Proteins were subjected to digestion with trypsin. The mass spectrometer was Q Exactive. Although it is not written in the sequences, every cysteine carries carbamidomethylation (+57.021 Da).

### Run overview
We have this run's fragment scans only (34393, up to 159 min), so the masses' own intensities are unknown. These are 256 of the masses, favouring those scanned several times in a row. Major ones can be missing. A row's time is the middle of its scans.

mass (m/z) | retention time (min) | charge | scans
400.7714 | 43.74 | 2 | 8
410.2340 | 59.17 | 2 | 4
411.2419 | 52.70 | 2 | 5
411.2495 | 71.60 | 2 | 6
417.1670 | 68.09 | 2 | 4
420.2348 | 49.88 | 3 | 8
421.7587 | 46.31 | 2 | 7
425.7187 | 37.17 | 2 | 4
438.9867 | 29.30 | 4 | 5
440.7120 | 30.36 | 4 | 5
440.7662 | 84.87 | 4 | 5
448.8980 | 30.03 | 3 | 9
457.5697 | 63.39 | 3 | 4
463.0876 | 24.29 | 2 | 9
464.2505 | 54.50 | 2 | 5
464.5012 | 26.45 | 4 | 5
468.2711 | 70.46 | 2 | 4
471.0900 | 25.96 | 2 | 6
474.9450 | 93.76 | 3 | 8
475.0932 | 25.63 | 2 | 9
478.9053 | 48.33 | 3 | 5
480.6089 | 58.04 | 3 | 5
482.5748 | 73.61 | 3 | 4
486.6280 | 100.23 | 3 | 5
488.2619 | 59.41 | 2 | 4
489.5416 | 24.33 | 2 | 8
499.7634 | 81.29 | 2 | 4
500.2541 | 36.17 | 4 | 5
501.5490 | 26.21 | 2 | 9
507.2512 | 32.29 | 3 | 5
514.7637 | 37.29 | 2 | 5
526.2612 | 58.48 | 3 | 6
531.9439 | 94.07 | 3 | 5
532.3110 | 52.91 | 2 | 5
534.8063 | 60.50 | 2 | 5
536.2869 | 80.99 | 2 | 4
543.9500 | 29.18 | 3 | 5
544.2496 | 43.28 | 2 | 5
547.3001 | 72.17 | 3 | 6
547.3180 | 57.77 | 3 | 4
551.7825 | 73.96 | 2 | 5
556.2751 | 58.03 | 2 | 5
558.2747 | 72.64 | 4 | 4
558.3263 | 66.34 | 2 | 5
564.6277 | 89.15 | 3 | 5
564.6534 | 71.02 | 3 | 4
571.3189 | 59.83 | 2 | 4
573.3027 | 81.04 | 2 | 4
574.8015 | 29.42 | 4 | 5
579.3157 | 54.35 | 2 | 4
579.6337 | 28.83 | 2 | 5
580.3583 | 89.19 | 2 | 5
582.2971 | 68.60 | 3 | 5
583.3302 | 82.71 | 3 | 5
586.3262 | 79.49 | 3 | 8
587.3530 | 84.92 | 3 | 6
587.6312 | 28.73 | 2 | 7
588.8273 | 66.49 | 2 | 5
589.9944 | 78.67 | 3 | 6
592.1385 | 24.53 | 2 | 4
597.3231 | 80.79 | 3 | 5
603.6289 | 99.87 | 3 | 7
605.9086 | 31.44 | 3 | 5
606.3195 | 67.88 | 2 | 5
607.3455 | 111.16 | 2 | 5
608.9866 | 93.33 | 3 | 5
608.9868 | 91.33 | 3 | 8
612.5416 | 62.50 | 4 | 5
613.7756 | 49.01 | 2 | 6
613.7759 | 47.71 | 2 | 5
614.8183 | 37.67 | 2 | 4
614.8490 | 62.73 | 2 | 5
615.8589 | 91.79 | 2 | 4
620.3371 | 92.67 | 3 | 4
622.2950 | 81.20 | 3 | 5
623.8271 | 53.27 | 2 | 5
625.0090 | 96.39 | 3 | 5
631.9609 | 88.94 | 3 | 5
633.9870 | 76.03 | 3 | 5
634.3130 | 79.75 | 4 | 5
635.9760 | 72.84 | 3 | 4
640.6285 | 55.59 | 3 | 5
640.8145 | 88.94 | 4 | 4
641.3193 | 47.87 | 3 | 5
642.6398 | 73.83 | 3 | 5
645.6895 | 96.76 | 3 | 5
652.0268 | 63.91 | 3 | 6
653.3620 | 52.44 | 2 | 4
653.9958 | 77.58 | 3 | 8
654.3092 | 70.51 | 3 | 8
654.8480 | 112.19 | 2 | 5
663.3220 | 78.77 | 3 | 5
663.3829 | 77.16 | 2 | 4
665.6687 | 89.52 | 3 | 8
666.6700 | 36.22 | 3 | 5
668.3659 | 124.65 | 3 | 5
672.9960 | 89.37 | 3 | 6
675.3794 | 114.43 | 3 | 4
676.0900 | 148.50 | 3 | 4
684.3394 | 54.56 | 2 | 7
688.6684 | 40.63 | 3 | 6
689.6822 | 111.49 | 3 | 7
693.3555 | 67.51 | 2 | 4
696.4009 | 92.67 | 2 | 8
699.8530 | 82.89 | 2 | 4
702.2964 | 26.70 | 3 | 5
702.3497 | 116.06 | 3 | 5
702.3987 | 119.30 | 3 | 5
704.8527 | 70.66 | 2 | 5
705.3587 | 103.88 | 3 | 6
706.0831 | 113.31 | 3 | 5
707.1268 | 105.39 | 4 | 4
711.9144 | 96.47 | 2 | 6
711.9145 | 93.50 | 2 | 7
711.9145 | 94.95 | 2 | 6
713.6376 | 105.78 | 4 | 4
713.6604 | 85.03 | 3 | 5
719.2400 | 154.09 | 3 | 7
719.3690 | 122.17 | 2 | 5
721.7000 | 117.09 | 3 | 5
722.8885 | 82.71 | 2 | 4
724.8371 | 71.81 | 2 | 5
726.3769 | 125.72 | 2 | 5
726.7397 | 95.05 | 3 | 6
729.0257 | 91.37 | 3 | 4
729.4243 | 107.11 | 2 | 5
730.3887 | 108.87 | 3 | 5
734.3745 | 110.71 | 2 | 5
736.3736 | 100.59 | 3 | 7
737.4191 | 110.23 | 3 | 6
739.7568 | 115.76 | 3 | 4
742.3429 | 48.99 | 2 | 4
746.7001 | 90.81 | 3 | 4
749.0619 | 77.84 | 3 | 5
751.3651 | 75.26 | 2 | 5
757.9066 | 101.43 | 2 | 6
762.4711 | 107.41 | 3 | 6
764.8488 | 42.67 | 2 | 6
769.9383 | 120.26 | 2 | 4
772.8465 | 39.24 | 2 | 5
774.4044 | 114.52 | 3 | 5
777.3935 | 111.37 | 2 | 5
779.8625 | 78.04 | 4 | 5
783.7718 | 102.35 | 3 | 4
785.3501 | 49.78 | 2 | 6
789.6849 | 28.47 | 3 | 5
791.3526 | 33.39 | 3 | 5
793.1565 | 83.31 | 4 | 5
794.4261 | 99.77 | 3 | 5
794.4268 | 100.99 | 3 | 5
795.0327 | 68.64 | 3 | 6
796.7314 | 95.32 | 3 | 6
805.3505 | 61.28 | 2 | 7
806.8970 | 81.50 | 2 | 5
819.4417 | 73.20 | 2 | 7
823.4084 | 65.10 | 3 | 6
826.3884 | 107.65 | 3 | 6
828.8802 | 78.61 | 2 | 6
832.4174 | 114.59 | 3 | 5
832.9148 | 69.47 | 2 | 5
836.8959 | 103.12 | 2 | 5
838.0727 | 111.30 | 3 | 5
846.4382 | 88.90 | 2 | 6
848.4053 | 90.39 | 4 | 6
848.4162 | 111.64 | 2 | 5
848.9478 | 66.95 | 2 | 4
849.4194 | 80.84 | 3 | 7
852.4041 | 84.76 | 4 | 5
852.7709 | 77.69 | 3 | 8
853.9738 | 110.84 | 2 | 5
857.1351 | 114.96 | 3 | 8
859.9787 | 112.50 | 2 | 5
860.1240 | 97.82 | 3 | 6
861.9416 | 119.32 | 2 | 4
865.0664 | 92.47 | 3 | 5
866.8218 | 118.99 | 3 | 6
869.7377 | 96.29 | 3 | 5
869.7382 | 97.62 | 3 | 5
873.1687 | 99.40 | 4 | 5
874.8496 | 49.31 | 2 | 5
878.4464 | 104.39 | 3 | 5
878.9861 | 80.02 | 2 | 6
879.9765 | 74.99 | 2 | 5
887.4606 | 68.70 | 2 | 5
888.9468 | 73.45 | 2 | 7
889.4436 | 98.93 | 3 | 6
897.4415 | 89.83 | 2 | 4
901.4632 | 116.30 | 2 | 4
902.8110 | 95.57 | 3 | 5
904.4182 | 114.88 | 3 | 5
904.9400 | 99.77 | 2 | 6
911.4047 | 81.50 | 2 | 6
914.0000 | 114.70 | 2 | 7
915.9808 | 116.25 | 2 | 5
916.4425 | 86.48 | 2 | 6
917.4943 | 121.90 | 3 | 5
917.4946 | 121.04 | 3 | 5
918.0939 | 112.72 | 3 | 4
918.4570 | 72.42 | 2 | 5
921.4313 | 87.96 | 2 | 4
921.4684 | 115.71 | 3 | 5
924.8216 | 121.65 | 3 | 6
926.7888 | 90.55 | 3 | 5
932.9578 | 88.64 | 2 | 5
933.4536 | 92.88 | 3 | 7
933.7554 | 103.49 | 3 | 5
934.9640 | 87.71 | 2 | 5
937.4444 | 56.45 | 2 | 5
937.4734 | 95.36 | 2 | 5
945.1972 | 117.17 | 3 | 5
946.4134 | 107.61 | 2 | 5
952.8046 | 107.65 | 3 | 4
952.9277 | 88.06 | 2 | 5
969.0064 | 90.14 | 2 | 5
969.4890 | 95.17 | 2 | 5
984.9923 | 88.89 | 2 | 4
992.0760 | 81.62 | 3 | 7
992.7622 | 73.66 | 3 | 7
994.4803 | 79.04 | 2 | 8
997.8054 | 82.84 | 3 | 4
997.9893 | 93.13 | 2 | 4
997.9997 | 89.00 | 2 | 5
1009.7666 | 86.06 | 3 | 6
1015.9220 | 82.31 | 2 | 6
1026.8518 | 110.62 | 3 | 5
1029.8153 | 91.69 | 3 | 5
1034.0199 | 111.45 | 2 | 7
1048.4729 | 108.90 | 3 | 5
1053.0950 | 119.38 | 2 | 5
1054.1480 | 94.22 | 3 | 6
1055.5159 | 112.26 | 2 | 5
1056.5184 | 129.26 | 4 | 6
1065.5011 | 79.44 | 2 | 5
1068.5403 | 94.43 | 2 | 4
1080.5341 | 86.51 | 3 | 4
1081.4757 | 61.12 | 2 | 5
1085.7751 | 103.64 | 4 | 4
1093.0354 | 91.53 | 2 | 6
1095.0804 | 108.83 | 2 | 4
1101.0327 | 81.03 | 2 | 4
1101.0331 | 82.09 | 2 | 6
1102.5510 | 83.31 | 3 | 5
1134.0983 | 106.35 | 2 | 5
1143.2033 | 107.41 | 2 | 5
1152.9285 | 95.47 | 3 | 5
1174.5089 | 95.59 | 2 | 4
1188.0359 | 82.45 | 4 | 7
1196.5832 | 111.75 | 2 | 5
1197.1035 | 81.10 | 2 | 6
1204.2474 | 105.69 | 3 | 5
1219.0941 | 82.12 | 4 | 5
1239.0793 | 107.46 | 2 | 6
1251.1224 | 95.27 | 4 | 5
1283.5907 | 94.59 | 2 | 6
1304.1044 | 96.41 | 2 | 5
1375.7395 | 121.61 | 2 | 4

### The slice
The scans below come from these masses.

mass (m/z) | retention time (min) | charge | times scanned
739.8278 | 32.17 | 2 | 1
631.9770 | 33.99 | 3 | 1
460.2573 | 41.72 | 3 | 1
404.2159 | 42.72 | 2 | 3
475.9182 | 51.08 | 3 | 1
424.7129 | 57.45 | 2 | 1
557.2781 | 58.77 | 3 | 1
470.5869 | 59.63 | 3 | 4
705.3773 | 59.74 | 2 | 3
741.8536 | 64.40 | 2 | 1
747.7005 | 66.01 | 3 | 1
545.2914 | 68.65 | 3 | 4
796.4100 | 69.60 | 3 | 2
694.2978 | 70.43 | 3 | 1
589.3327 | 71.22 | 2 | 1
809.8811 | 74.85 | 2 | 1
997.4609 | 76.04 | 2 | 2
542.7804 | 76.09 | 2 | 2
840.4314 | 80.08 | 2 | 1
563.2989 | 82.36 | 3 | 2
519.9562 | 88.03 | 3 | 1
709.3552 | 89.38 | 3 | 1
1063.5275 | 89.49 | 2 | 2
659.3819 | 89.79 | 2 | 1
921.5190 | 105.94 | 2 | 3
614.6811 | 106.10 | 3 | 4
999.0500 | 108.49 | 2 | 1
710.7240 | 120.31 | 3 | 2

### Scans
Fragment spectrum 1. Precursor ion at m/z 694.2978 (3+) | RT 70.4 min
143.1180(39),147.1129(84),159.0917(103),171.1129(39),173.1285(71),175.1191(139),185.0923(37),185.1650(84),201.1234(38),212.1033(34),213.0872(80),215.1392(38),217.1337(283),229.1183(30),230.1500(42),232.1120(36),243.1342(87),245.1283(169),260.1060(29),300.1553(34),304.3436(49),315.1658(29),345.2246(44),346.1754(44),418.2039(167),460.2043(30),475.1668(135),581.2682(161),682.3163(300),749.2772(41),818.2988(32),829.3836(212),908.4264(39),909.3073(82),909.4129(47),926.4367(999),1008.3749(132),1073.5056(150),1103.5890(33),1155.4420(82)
First choice: TKDDECCVFPFTYGGER (high, 99%)
Labelled peaks:
y1: 175.12
internal FP-CO: 217.13
b2: 230.15
internal CV-CO: 232.11
internal FP: 245.13
internal CV: 260.11
internal PFT: 346.18
y4: 418.20
b4: 460.20
y5: 581.27
y6: 682.32
b6: 749.28
y7: 829.38
y8-H2O: 908.43
b7: 909.31
y8-NH3: 909.41
y8: 926.44
b8: 1008.37
y9: 1073.51
b9: 1155.44

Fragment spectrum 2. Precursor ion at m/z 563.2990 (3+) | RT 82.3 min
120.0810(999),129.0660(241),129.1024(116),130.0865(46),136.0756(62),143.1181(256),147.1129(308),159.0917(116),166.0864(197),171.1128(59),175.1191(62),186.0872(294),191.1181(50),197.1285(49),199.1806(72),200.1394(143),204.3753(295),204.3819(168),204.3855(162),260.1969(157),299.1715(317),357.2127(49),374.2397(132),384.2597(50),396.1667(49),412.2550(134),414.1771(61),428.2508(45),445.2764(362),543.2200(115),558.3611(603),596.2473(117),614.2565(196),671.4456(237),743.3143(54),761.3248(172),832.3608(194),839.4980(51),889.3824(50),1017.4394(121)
First choice: EFHEAFAGQILANLK (high, 99%)
Labelled peaks:
Imm-F: 120.08
internal AG: 129.07
y1-H2O: 129.10
y1-NH3: 130.09
y1: 147.11
internal GQ: 186.09
y2: 260.20
internal GQI: 299.17
y3-NH3: 357.21
y3: 374.24
b3-H2O: 396.17
internal GQIL: 412.26
b3: 414.18
y4-NH3: 428.25
y4: 445.28
b4: 543.22
y5: 558.36
b5-H2O: 596.25
b5: 614.26
y6: 671.45
b6-H2O: 743.31
b6: 761.32
b7: 832.36
y8-NH3: 839.50
b8: 889.38
b9: 1017.44

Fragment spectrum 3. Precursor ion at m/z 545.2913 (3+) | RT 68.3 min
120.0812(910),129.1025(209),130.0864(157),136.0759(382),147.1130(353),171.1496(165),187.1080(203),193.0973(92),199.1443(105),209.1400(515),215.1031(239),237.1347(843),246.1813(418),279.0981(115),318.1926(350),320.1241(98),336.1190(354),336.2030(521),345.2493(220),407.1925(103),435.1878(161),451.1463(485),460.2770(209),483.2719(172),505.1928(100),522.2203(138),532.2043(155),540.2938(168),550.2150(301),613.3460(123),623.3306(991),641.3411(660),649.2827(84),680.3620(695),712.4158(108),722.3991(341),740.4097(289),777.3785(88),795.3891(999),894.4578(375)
First choice: HVVFGSVVEGYDVVK (high, 99%)
Labelled peaks:
Imm-F: 120.08
y1-H2O: 129.10
y1-NH3: 130.09
Imm-Y: 136.08
y1: 147.11
internal VV-CO: 171.15
internal SV: 187.11
internal VV: 199.14
a2: 209.14
internal DV: 215.10
b2: 237.13
y2: 246.18
internal YD: 279.10
b3-H2O: 318.19
internal GYD: 336.12
b3: 336.20
y3: 345.25
internal GYDV: 435.19
y4: 460.28
b4: 483.27
b5: 540.29
y6: 680.36

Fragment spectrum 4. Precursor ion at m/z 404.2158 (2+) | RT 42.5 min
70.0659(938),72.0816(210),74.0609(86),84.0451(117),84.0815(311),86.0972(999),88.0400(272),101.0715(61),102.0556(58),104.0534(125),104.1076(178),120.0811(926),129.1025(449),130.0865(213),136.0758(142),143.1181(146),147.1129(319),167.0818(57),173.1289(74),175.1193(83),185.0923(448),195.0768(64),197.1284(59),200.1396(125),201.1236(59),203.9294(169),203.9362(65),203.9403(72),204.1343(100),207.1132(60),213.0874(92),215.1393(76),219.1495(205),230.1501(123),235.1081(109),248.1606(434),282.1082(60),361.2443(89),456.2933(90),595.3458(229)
First choice: DPSFLTK (fairly high, 90%)
Labelled peaks:
Imm-P: 70.07
Imm-T: 74.06
Imm-K-NH3: 84.08
Imm-L/I: 86.10
a1: 88.04
Imm-F: 120.08
y1-H2O: 129.10
y1-NH3: 130.09
y1: 147.11
a2: 185.09
b2-H2O: 195.08
internal LT-H2O: 197.13
internal SF-CO: 207.11
b2: 213.09
internal LT: 215.14
y2-H2O: 230.15
internal SF: 235.11
y2: 248.16
b3-H2O: 282.11
y3: 361.24
y5: 595.35

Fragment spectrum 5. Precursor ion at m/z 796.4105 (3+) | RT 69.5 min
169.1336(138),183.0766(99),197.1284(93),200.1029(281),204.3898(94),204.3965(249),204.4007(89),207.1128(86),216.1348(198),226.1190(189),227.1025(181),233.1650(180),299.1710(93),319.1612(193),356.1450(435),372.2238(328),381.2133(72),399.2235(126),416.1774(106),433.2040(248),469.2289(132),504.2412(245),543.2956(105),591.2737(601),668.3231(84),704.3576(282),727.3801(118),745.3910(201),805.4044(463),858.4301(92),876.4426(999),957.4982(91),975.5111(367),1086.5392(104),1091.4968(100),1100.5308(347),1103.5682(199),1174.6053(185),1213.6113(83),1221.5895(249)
First choice: MSKPVTTPEEIAQVATISANGDK (high, 99%)
Labelled peaks:
internal PV-CO: 169.13
internal PV: 197.13
internal AQ: 200.10
internal SK: 216.13
internal PE: 227.10
internal AQV: 299.17
y3: 319.16
internal PEE: 356.15
internal PVTT: 399.22
y4-NH3: 416.18
y4: 433.20
internal PEEI: 469.23
y5: 504.24
b5: 543.30
y6: 591.27
internal PEEIAQ: 668.32
y7: 704.36
b7-H2O: 727.38
b7: 745.39
y8: 805.40
y9-H2O: 858.43
y9: 876.44
y10-H2O: 957.50
y10: 975.51
y11-NH3: 1086.54
b10: 1100.53
y11: 1103.57
y12: 1174.61
b11: 1213.61

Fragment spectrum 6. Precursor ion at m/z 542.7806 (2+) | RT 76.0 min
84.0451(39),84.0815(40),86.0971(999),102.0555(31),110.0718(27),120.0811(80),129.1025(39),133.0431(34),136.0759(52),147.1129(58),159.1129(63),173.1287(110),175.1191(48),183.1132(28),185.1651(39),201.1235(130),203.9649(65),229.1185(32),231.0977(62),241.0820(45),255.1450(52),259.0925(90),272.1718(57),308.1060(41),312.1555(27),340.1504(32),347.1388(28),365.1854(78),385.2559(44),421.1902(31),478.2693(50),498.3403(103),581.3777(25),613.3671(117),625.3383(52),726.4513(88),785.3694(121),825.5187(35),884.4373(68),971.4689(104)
First choice: ISVCFLSMK (high, 99%)
Labelled peaks:
Imm-K-NH3: 84.08
Imm-L/I: 86.10
Imm-F: 120.08
y1-H2O: 129.10
Imm-C(cam): 133.04
y1: 147.11
a2: 173.13
b2-H2O: 183.11
b2: 201.12
internal CF: 308.11
internal SVC: 347.14
y3: 365.19
internal CFL: 421.19
y4: 478.27
y5: 625.34
y6: 785.37
y7: 884.44
y8: 971.47

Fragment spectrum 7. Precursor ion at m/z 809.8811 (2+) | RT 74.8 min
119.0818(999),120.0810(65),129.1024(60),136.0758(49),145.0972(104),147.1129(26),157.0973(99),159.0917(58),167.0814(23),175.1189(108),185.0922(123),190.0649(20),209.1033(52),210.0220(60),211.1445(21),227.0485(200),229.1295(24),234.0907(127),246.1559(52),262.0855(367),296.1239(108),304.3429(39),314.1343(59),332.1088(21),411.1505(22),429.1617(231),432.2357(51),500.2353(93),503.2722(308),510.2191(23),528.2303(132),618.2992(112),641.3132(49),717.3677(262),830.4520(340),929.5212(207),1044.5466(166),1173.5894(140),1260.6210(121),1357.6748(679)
First choice: TCPSEDVIVDAWAR (high, 99%)
Labelled peaks:
internal PS-CO: 157.10
Imm-W: 159.09
internal PS-H2O: 167.08
y1: 175.12
internal PS: 185.09
y2-NH3: 229.13
a2: 234.09
y2: 246.16
b2: 262.09
internal PSE-H2O: 296.12
internal PSE: 314.13
internal SED: 332.11
internal PSED: 429.16
y3: 432.24
y4: 503.27
internal PSEDV: 528.23
y5: 618.30
internal PSEDVI: 641.31
y6: 717.37
y7: 830.45
y8: 929.52
y9: 1044.55
y10: 1173.59
y11: 1260.62
y12: 1357.67

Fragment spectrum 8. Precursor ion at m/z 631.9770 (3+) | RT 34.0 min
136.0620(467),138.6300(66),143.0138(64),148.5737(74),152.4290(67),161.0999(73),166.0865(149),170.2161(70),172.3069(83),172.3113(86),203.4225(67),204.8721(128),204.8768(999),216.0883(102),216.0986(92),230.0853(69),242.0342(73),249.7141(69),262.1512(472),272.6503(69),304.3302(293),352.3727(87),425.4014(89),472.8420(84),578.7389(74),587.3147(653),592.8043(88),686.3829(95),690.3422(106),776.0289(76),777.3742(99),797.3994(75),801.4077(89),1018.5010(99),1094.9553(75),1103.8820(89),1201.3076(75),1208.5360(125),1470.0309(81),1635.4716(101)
First choice: RTTETTSTSQDVPIDSR (fairly high, 90%)
Labelled peaks:
y2: 262.15
y5: 587.31
y6: 686.38
b6: 690.34
b7: 777.37
y7: 801.41
b11: 1208.54

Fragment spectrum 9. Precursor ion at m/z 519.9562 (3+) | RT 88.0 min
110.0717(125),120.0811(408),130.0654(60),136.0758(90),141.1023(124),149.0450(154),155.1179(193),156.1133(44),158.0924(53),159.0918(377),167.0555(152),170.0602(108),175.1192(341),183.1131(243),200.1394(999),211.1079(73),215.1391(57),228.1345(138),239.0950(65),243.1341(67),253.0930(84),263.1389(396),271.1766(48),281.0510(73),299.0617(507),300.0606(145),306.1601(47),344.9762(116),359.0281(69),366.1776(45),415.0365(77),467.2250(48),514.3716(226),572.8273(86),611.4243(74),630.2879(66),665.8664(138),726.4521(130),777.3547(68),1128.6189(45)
First choice: NLWFDRPDLLIR (fairly high, 90%)
Labelled peaks:
Imm-F: 120.08
y1-NH3: 158.09
Imm-W: 159.09
y1: 175.12
a2: 200.14
b2-NH3: 211.11
b2: 228.13
y2-NH3: 271.18
y4: 514.37
y9^2: 572.83
y10^2: 665.87
y6: 726.45

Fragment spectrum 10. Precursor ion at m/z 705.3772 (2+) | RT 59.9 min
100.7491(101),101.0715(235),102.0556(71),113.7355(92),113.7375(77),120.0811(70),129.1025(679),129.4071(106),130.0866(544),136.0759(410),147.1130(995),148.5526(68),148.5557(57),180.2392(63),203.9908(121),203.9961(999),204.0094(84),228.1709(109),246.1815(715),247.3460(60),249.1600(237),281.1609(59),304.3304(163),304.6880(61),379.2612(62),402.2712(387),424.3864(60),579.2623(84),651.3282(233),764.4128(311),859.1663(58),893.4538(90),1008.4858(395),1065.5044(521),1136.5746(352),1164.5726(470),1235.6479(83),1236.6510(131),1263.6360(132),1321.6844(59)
First choice: RYSMLIEDGVVK (high, 99%)
Labelled peaks:
Imm-E: 102.06
y1-H2O: 129.10
y1-NH3: 130.09
Imm-Y: 136.08
y1: 147.11
y2-H2O: 228.17
y2: 246.18
y4: 402.27
b5: 651.33
b6: 764.41
b7: 893.45
b8: 1008.49
b9: 1065.50
a10: 1136.57
b10: 1164.57
a11: 1235.65
b11: 1263.64

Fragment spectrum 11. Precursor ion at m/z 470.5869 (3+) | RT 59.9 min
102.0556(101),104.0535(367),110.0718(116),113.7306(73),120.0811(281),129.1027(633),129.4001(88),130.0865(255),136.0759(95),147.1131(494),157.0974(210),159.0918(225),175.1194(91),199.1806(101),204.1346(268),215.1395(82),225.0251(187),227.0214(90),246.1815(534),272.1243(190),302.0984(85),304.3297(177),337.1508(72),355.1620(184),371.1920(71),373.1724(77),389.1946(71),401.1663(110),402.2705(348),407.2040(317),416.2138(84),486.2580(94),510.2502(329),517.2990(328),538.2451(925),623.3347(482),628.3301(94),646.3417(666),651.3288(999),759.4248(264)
Same neutral mass as scan 10, at another charge and at about the same time. The peaks in common include scan 10's b5, y1, y2 and y4.
First choice: RYSMLIEDGVVK (high, 99%)
Labelled peaks:
Imm-E: 102.06
Imm-M: 104.05
y1-H2O: 129.10
y1-NH3: 130.09
Imm-Y: 136.08
y1: 147.11
internal GV: 157.10
y2: 246.18
internal DGV: 272.12
internal EDG: 302.10
internal DGVV: 371.19
b3-H2O: 389.19
internal EDGV: 401.17
y4: 402.27
b3: 407.20
a4: 510.25
y5: 517.30
b4: 538.25
a5: 623.33
y6-H2O: 628.33
y6: 646.34
b5: 651.33
y7: 759.42

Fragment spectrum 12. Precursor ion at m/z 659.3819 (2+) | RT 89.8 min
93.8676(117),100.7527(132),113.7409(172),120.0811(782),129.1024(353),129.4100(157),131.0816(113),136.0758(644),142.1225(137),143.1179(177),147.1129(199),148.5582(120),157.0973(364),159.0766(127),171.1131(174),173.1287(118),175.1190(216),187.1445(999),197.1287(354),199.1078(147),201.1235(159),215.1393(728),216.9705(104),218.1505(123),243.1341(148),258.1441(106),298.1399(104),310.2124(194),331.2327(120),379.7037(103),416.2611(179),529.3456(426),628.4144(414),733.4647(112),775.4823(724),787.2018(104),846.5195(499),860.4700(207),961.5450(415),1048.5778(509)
First choice: VGLSDAFVILQR (high, 99%)
Labelled peaks:
Imm-F: 120.08
a2: 129.10
internal GL-CO: 143.12
b2: 157.10
internal GL: 171.11
internal LS-CO: 173.13
y1: 175.12
internal LS: 201.12
internal GLS: 258.14
y3: 416.26
y4: 529.35
y5: 628.41
y6: 775.48
y7: 846.52
y8: 961.55
y9: 1048.58

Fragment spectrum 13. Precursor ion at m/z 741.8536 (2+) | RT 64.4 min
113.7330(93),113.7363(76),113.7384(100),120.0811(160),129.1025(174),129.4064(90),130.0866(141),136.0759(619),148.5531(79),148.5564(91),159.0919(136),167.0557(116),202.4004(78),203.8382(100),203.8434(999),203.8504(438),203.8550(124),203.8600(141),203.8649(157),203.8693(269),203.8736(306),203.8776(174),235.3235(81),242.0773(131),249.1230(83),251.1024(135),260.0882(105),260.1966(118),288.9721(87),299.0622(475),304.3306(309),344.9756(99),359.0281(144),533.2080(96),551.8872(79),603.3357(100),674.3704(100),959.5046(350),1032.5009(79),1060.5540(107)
First choice: GSDYTGDIAIDDIK (fairly high, 90%)
Labelled peaks:
y1-H2O: 129.10
y1-NH3: 130.09
Imm-Y: 136.08
b3-H2O: 242.08
b3: 260.09
y2: 260.20
y5: 603.34
y6: 674.37
y9: 959.50
y10: 1060.55

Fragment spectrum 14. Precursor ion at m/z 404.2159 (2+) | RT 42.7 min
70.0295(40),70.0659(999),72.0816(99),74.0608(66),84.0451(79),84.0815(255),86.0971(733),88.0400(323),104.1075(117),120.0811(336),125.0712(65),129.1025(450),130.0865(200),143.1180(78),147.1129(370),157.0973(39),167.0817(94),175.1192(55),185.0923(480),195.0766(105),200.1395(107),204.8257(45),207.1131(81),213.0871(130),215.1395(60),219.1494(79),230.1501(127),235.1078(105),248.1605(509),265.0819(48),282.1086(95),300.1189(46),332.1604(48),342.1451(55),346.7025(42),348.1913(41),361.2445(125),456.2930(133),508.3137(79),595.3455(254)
Same precursor as scan 4 and at about the same time. The peaks in common include that scan's b2, y1, y2, y3 and y5.
First choice: DPSFLTK (high, 99%)
Labelled peaks:
Imm-P: 70.07
Imm-T: 74.06
Imm-K-NH3: 84.08
Imm-L/I: 86.10
a1: 88.04
Imm-F: 120.08
y1-H2O: 129.10
y1-NH3: 130.09
y1: 147.11
a2: 185.09
b2-H2O: 195.08
internal SF-CO: 207.11
b2: 213.09
internal LT: 215.14
y2-H2O: 230.15
internal SF: 235.11
y2: 248.16
b3-H2O: 282.11
b3: 300.12
internal PSF: 332.16
y6^2: 346.70
internal SFL: 348.19
y3: 361.24
y4: 508.31
y5: 595.35

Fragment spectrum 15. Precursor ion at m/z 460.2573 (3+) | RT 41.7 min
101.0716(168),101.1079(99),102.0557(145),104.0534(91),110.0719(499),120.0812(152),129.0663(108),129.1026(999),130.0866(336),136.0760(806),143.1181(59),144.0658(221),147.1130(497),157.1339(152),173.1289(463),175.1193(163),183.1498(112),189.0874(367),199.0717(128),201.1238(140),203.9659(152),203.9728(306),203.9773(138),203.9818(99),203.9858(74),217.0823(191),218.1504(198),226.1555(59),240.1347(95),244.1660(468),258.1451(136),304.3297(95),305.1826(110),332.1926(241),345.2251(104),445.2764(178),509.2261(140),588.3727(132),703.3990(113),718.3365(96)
First choice: TTKPITYEIGQK (fairly high, 90%)
Labelled peaks:
Imm-Q: 101.07
Imm-K: 101.11
Imm-E: 102.06
y1-H2O: 129.10
y1-NH3: 130.09
Imm-Y: 136.08
y1: 147.11
y2-NH3: 258.15
y3: 332.19
y4: 445.28

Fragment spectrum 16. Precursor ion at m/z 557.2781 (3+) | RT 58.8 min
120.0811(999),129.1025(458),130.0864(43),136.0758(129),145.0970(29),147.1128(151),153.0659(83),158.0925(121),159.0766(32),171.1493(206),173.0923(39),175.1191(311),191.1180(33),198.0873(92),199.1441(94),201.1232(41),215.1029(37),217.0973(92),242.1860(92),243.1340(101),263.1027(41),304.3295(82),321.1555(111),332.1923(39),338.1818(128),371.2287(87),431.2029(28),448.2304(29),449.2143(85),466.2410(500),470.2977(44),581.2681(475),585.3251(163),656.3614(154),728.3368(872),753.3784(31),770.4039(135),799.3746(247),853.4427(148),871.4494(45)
First choice: KLEVDANTAFDQYR (high, 99%)
Labelled peaks:
Imm-F: 120.08
Imm-Y: 136.08
internal TA-CO: 145.10
y1-NH3: 158.09
internal TA: 173.09
y1: 175.12
internal VD: 215.10
b2: 242.19
internal LE: 243.13
internal FD: 263.10
y2-NH3: 321.16
y2: 338.18
b3: 371.23
y3-H2O: 448.23
y3-NH3: 449.21
y3: 466.24
b4: 470.30
y4: 581.27
b5: 585.33
b6: 656.36
y5: 728.34
b7-NH3: 753.38
b7: 770.40
y6: 799.37
b8-H2O: 853.44
b8: 871.45

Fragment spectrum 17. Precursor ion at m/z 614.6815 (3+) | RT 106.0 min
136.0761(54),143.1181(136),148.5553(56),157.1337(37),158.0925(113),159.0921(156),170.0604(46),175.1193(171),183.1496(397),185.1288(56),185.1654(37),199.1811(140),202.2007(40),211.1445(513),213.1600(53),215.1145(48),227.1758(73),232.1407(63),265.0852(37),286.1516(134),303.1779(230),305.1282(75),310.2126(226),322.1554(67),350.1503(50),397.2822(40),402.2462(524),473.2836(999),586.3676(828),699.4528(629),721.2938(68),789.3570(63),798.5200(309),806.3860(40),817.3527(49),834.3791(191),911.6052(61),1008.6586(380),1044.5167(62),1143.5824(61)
First choice: none found

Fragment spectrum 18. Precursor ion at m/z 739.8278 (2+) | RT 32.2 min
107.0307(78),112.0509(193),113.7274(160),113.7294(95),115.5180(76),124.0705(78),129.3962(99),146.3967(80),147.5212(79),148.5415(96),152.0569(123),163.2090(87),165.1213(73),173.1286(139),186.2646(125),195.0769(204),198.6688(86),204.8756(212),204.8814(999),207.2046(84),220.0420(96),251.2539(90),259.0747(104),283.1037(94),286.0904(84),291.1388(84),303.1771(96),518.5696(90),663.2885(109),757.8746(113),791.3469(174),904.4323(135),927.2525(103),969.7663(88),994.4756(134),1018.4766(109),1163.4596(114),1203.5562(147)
First choice: QM[+15.9949]GQNLQDNMQR (high, 99%)
Labelled peaks:
b2-NH3: 259.07
y2: 303.18
y5: 663.29
y6: 791.35
y7: 904.43
y8: 1018.48
y10: 1203.56

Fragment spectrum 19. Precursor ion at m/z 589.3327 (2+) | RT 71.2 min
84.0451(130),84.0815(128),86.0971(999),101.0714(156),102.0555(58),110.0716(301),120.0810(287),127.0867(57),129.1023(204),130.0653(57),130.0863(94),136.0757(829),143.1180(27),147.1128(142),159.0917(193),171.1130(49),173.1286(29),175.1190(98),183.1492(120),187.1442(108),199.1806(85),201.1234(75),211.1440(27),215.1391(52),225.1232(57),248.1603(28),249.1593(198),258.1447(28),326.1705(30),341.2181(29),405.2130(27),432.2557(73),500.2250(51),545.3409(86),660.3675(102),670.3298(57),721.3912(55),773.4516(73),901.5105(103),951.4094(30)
First choice: YLQIDLGTVR (high, 99%)
Labelled peaks:
Imm-Q-NH3: 84.05
Imm-L/I: 86.10
Imm-Q: 101.07
Imm-Y: 136.08
internal LG-CO: 143.12
internal LG: 171.11
internal TV-CO: 173.13
y1: 175.12
internal TV: 201.12
a2: 249.16
internal GTV: 258.14
b3: 405.21
y4: 432.26
y5: 545.34
y6: 660.37
y7: 773.45
y8: 901.51

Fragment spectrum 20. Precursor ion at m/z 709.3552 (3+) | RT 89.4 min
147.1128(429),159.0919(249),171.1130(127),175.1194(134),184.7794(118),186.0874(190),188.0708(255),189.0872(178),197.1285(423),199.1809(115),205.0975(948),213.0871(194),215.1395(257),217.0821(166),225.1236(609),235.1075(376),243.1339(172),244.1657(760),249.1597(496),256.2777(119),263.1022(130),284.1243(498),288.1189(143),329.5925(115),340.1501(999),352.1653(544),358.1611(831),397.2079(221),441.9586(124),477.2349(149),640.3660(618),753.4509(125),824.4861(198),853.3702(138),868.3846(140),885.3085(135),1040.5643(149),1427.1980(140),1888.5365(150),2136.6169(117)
First choice: YLSGFGNEFASEALPDALPK (fairly high, 90%)
Labelled peaks:
y1: 147.11
y2: 244.17
a2: 249.16
internal PDA: 284.12
internal ASE: 288.12
internal ALPD: 397.21
y6: 640.37
y7: 753.45
y8: 824.49
b8: 868.38
y10: 1040.56

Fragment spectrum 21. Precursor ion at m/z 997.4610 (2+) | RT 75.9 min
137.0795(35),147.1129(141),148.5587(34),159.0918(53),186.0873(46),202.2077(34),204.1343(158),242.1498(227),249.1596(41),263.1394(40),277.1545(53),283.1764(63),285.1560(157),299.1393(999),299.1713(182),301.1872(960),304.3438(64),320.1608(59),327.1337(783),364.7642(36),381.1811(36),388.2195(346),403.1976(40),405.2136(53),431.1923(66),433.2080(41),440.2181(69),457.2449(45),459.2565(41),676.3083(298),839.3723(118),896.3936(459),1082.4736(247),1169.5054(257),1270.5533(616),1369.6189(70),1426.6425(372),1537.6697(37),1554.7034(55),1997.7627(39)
First choice: YYLQGVTSWGYGCASPGK (high, 99%)
Labelled peaks:
y1: 147.11
Imm-W: 159.09
internal QG: 186.09
y2: 204.13
internal LQ: 242.15
internal YL-CO: 249.16
internal YL: 277.15
y3-H2O: 283.18
internal QGV: 285.16
a2: 299.14
internal LQG: 299.17
y3: 301.19
b2: 327.13
y4: 388.22
internal YLQ: 405.21
b3: 440.22
y5: 459.26
y7: 676.31
y8: 839.37
y9: 896.39
y10: 1082.47
y11: 1169.51
y12: 1270.55
y13: 1369.62
y14: 1426.64
y15-NH3: 1537.67
y15: 1554.70

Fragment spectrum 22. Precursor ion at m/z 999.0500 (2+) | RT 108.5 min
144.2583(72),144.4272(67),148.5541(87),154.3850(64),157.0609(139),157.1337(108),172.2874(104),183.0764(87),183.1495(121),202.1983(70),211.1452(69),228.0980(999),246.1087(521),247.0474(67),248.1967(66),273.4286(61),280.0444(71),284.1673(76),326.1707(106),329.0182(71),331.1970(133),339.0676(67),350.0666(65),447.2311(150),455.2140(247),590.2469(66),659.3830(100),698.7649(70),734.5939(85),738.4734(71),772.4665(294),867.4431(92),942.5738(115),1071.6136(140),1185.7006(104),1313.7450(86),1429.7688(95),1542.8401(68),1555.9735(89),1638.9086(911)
First choice: SSAIPLDEIEAVILVGGGTR (fairly high, 90%)
Labelled peaks:
b2-H2O: 157.06
internal IP-CO: 183.15
internal IP: 211.15
b3-H2O: 228.10
b3: 246.11
internal PLD: 326.17
y5: 447.23
internal PLDE: 455.21
y7: 659.38
y8: 772.47
y10: 942.57
y11: 1071.61
y13: 1313.75
y16: 1638.91

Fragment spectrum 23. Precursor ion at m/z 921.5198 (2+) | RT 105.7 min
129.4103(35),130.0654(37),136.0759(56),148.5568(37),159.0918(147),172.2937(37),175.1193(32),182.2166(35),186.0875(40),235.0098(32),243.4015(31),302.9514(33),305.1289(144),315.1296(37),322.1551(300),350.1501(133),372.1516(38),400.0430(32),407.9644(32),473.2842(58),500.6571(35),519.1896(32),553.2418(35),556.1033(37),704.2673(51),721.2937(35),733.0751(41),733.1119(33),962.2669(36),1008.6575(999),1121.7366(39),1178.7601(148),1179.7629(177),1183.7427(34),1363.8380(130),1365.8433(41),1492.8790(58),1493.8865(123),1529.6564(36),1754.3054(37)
First choice: not identified

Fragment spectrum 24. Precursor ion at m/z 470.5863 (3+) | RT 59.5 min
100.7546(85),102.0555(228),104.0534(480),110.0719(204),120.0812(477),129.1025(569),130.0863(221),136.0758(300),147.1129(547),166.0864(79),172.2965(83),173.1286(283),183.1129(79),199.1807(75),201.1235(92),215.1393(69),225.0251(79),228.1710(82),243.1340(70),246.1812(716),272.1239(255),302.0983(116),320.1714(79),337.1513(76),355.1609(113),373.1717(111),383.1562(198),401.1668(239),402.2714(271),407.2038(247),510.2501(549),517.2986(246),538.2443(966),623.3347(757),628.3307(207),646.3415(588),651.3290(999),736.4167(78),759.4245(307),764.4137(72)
The same precursor as scan 11 and at about the same time. The peaks in common include scan 11's b4, b5, y1, y2, y4, y5, y6 and y7.
First choice: RYSMLIEDGVVK (high, 99%)
Labelled peaks:
Imm-E: 102.06
Imm-M: 104.05
y1-H2O: 129.10
y1-NH3: 130.09
Imm-Y: 136.08
y1: 147.11
y3^2: 173.13
internal IE-CO: 215.14
y2-H2O: 228.17
internal IE: 243.13
y2: 246.18
internal DGV: 272.12
internal EDG: 302.10
b2: 320.17
internal EDGV: 401.17
y4: 402.27
b3: 407.20
a4: 510.25
y5: 517.30
b4: 538.24
a5: 623.33
y6-H2O: 628.33
y6: 646.34
b5: 651.33
a6: 736.42
y7: 759.42
b6: 764.41

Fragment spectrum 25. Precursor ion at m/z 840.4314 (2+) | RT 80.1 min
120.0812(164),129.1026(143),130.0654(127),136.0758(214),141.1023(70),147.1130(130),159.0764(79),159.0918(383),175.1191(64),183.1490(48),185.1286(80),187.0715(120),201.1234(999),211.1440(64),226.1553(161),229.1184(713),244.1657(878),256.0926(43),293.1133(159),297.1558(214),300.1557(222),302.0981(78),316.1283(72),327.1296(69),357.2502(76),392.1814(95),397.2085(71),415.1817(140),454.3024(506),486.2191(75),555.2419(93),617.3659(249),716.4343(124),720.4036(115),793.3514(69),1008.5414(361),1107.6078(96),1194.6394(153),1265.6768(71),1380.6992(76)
First choice: DLADASVYEVYPLPK (high, 99%)
Labelled peaks:
y1-H2O: 129.10
Imm-Y: 136.08
y1: 147.11
internal AS: 159.08
internal PL-CO: 183.15
internal LA: 185.13
internal AD: 187.07
a2: 201.12
internal PL: 211.14
y2-H2O: 226.16
b2: 229.12
y2: 244.17
internal YE: 293.11
b3: 300.16
y3: 357.25
internal VYE: 392.18
b4: 415.18
y4: 454.30
b5: 486.22
b6-H2O: 555.24
y5: 617.37
y6: 716.43
y8: 1008.54
y9: 1107.61
y10: 1194.64
y11: 1265.68
y12: 1380.70

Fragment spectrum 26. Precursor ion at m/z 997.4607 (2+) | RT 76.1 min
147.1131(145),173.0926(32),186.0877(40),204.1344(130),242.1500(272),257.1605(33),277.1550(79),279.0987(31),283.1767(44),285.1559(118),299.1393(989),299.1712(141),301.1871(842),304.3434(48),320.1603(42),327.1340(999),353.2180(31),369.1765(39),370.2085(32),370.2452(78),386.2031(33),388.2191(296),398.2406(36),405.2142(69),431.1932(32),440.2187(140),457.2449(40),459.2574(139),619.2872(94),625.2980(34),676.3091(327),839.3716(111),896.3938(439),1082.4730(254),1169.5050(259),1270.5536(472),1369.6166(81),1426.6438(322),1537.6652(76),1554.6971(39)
The same precursor as scan 21 and at about the same time. The peaks in common include that scan's y8, y9, y10, y11, y12, y13, y14 and y15.
First choice: YYLQGVTSWGYGCASPGK (high, 99%)
Labelled peaks:
y1: 147.11
internal QG: 186.09
y2: 204.13
internal LQ: 242.15
internal YL: 277.16
y3-H2O: 283.18
internal QGV: 285.16
a2: 299.14
internal LQG: 299.17
y3: 301.19
b2: 327.13
y4-H2O: 370.21
internal QGVT: 386.20
y4: 388.22
internal LQGV: 398.24
internal YLQ: 405.21
b3: 440.22
y5: 459.26
y6: 619.29
b5: 625.30
y7: 676.31
y8: 839.37
y9: 896.39
y10: 1082.47
y11: 1169.51
y12: 1270.55
y13: 1369.62
y14: 1426.64
y15-NH3: 1537.67
y15: 1554.70

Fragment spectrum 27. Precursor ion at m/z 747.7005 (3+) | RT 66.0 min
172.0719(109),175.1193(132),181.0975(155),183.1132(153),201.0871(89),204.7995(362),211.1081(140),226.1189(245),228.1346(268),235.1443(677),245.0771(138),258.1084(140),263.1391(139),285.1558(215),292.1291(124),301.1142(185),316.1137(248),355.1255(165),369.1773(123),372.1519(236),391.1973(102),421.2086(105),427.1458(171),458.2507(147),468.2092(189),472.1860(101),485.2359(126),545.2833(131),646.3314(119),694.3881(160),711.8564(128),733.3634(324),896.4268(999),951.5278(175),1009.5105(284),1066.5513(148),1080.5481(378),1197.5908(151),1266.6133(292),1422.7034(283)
First choice: VYQAEDLPQMDSGIGQSFKK (fairly high, 90%)
Labelled peaks:
a2: 235.14
b2: 263.14
internal AED: 316.11
b3: 391.20
internal PQMD: 472.19
y6: 694.39
y13^2: 711.86
y9: 951.53
y10: 1066.55
y11: 1197.59
y13: 1422.70
Likely also present: INGEAIYSTSPWR, charge 2, m/z 747.37; its peaks: y1 175.12, b2 228.13, b3 285.16, y3 458.25, b5 485.24, y4 545.28, y5 646.33, y6 733.36, y7 896.43, y8 1009.51, y9 1080.55, y11 1266.61

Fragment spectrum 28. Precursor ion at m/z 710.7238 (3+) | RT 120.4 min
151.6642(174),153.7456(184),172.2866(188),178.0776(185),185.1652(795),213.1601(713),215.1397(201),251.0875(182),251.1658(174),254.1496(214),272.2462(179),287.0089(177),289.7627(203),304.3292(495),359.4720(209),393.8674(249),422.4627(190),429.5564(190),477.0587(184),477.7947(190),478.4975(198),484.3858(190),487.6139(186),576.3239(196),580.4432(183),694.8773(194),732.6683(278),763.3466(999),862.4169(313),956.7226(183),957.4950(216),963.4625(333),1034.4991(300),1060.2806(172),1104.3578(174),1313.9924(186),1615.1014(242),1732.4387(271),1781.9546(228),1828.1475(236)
First choice: LVLEQVVTTIATVADTAEEK (fairly high, 90%)
Labelled peaks:
a2: 185.17
b2: 213.16
y7: 763.35
y8: 862.42
y9: 963.46
y10: 1034.50

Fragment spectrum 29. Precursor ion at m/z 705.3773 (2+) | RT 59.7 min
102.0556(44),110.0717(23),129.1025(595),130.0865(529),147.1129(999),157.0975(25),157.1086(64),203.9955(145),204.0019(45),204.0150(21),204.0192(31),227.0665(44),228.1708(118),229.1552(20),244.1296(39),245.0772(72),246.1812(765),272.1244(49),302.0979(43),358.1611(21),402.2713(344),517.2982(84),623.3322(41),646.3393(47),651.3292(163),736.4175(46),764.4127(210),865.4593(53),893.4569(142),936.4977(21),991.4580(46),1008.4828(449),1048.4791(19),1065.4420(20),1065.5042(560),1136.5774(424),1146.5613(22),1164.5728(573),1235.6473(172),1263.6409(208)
Same precursor as scan 10 and at about the same time. Recurring here: scan 10's b7, b8, b9, b10, b11, y1, y2 and y4.
First choice: RYSMLIEDGVVK (high, 99%)
Labelled peaks:
Imm-E: 102.06
y1-H2O: 129.10
y1-NH3: 130.09
y1: 147.11
internal GV: 157.10
internal ED-H2O: 227.07
y2-H2O: 228.17
y2-NH3: 229.16
internal ED: 245.08
y2: 246.18
internal DGV: 272.12
internal EDG: 302.10
internal IED: 358.16
y4: 402.27
y5: 517.30
a5: 623.33
y6: 646.34
b5: 651.33
a6: 736.42
b6: 764.41
a7: 865.46
b7: 893.46
b8-NH3: 991.46
b8: 1008.48
b9-NH3: 1048.48
b9: 1065.50
a10: 1136.58
b10-H2O: 1146.56
b10: 1164.57
a11: 1235.65
b11: 1263.64

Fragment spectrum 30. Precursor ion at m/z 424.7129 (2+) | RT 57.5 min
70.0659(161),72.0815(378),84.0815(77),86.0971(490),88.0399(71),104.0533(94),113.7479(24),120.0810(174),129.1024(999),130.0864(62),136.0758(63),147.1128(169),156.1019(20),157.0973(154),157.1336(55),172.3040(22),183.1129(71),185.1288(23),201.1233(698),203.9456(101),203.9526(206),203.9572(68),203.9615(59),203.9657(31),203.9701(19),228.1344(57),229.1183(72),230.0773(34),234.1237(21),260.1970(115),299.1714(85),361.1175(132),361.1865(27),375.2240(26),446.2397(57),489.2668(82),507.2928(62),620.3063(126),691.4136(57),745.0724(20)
First choice: DLMNDLK (high, 98%)
Labelled peaks:
Imm-K-NH3: 84.08
Imm-L/I: 86.10
a1: 88.04
Imm-M: 104.05
y1-H2O: 129.10
y1-NH3: 130.09
y1: 147.11
a2: 201.12
b2: 229.12
y2: 260.20
internal MND: 361.12
y3: 375.22
y4: 489.27
y5: 620.31

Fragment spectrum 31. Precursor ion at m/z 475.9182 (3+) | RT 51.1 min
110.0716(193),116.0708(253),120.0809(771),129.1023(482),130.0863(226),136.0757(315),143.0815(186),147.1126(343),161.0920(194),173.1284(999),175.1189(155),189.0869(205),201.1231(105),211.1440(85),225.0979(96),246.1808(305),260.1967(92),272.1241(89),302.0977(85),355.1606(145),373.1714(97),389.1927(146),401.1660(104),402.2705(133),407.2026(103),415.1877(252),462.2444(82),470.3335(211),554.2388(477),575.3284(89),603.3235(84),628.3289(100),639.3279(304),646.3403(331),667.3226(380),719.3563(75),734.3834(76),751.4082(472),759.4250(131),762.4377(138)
Compared with scan 29, the neutral mass is about 15.99 Da heavier. Shared peaks include that scan's y1, y2, y4 and y6. Shifted by that mass: scan 29's b5 to 667.32.
First choice: RYSM[+15.9949]LIEDGVVK (high, 99%)
Labelled peaks:
y1-H2O: 129.10
y1-NH3: 130.09
Imm-Y: 136.08
y1: 147.11
y3^2: 173.13
y2: 246.18
internal DGV: 272.12
internal EDG: 302.10
b3-H2O: 389.19
internal EDGV: 401.17
y4: 402.27
b3: 407.20
b4: 554.24
b5-CH4SO: 603.32
y6-H2O: 628.33
a5: 639.33
y6: 646.34
b5: 667.32
y7: 759.43

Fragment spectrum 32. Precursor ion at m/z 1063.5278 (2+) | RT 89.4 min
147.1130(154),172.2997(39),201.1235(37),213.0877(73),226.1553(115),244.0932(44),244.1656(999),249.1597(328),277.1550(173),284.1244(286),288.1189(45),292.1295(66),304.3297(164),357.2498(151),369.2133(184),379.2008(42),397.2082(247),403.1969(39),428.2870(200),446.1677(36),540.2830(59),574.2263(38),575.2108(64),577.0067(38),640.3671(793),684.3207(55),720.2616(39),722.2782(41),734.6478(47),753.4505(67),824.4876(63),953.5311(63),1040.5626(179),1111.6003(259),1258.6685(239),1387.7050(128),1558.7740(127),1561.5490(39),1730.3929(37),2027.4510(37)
The same neutral mass as scan 20, in a different charge state and at about the same time. The peaks in common include that scan's y1, y2, y6, y7, y8 and y10.
First choice: YLSGFGNEFASEALPDALPK (high, 99%)
Labelled peaks:
y1: 147.11
internal LS: 201.12
internal PD: 213.09
y2-H2O: 226.16
internal NE: 244.09
y2: 244.17
a2: 249.16
b2: 277.16
internal PDA: 284.12
internal ASE: 288.12
internal SGF: 292.13
y3: 357.25
internal ALPD: 397.21
b4-H2O: 403.20
y4: 428.29
y6: 640.37
y7: 753.45
y8: 824.49
y9: 953.53
y10: 1040.56
y11: 1111.60
y12: 1258.67
y13: 1387.71
y15: 1558.77

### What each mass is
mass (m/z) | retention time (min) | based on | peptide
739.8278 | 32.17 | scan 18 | QM[+15.9949]GQNLQDNMQR
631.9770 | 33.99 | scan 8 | RTTETTSTSQDVPIDSR
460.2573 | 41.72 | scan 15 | TTKPITYEIGQK
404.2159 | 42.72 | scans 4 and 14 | DPSFLTK
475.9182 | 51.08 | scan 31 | RYSM[+15.9949]LIEDGVVK
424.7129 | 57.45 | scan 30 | DLMNDLK
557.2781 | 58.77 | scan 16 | KLEVDANTAFDQYR
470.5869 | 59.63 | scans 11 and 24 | RYSMLIEDGVVK
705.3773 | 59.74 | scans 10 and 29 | RYSMLIEDGVVK
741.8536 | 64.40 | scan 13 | GSDYTGDIAIDDIK
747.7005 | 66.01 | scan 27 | VYQAEDLPQMDSGIGQSFKK
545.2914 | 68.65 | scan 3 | HVVFGSVVEGYDVVK
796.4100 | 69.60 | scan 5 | MSKPVTTPEEIAQVATISANGDK
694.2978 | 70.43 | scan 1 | TKDDECCVFPFTYGGER
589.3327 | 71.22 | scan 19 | YLQIDLGTVR
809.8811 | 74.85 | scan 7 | TCPSEDVIVDAWAR
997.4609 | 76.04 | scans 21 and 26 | YYLQGVTSWGYGCASPGK
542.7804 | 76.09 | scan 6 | ISVCFLSMK
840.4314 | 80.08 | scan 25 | DLADASVYEVYPLPK
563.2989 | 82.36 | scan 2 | EFHEAFAGQILANLK
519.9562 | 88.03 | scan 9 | NLWFDRPDLLIR
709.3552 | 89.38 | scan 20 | YLSGFGNEFASEALPDALPK
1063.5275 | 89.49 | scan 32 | YLSGFGNEFASEALPDALPK
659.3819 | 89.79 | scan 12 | VGLSDAFVILQR
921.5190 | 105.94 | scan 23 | not assigned
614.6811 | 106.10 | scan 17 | not assigned
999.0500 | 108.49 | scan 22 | SSAIPLDEIEAVILVGGGTR
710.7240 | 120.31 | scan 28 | LVLEQVVTTIATVADTAEEK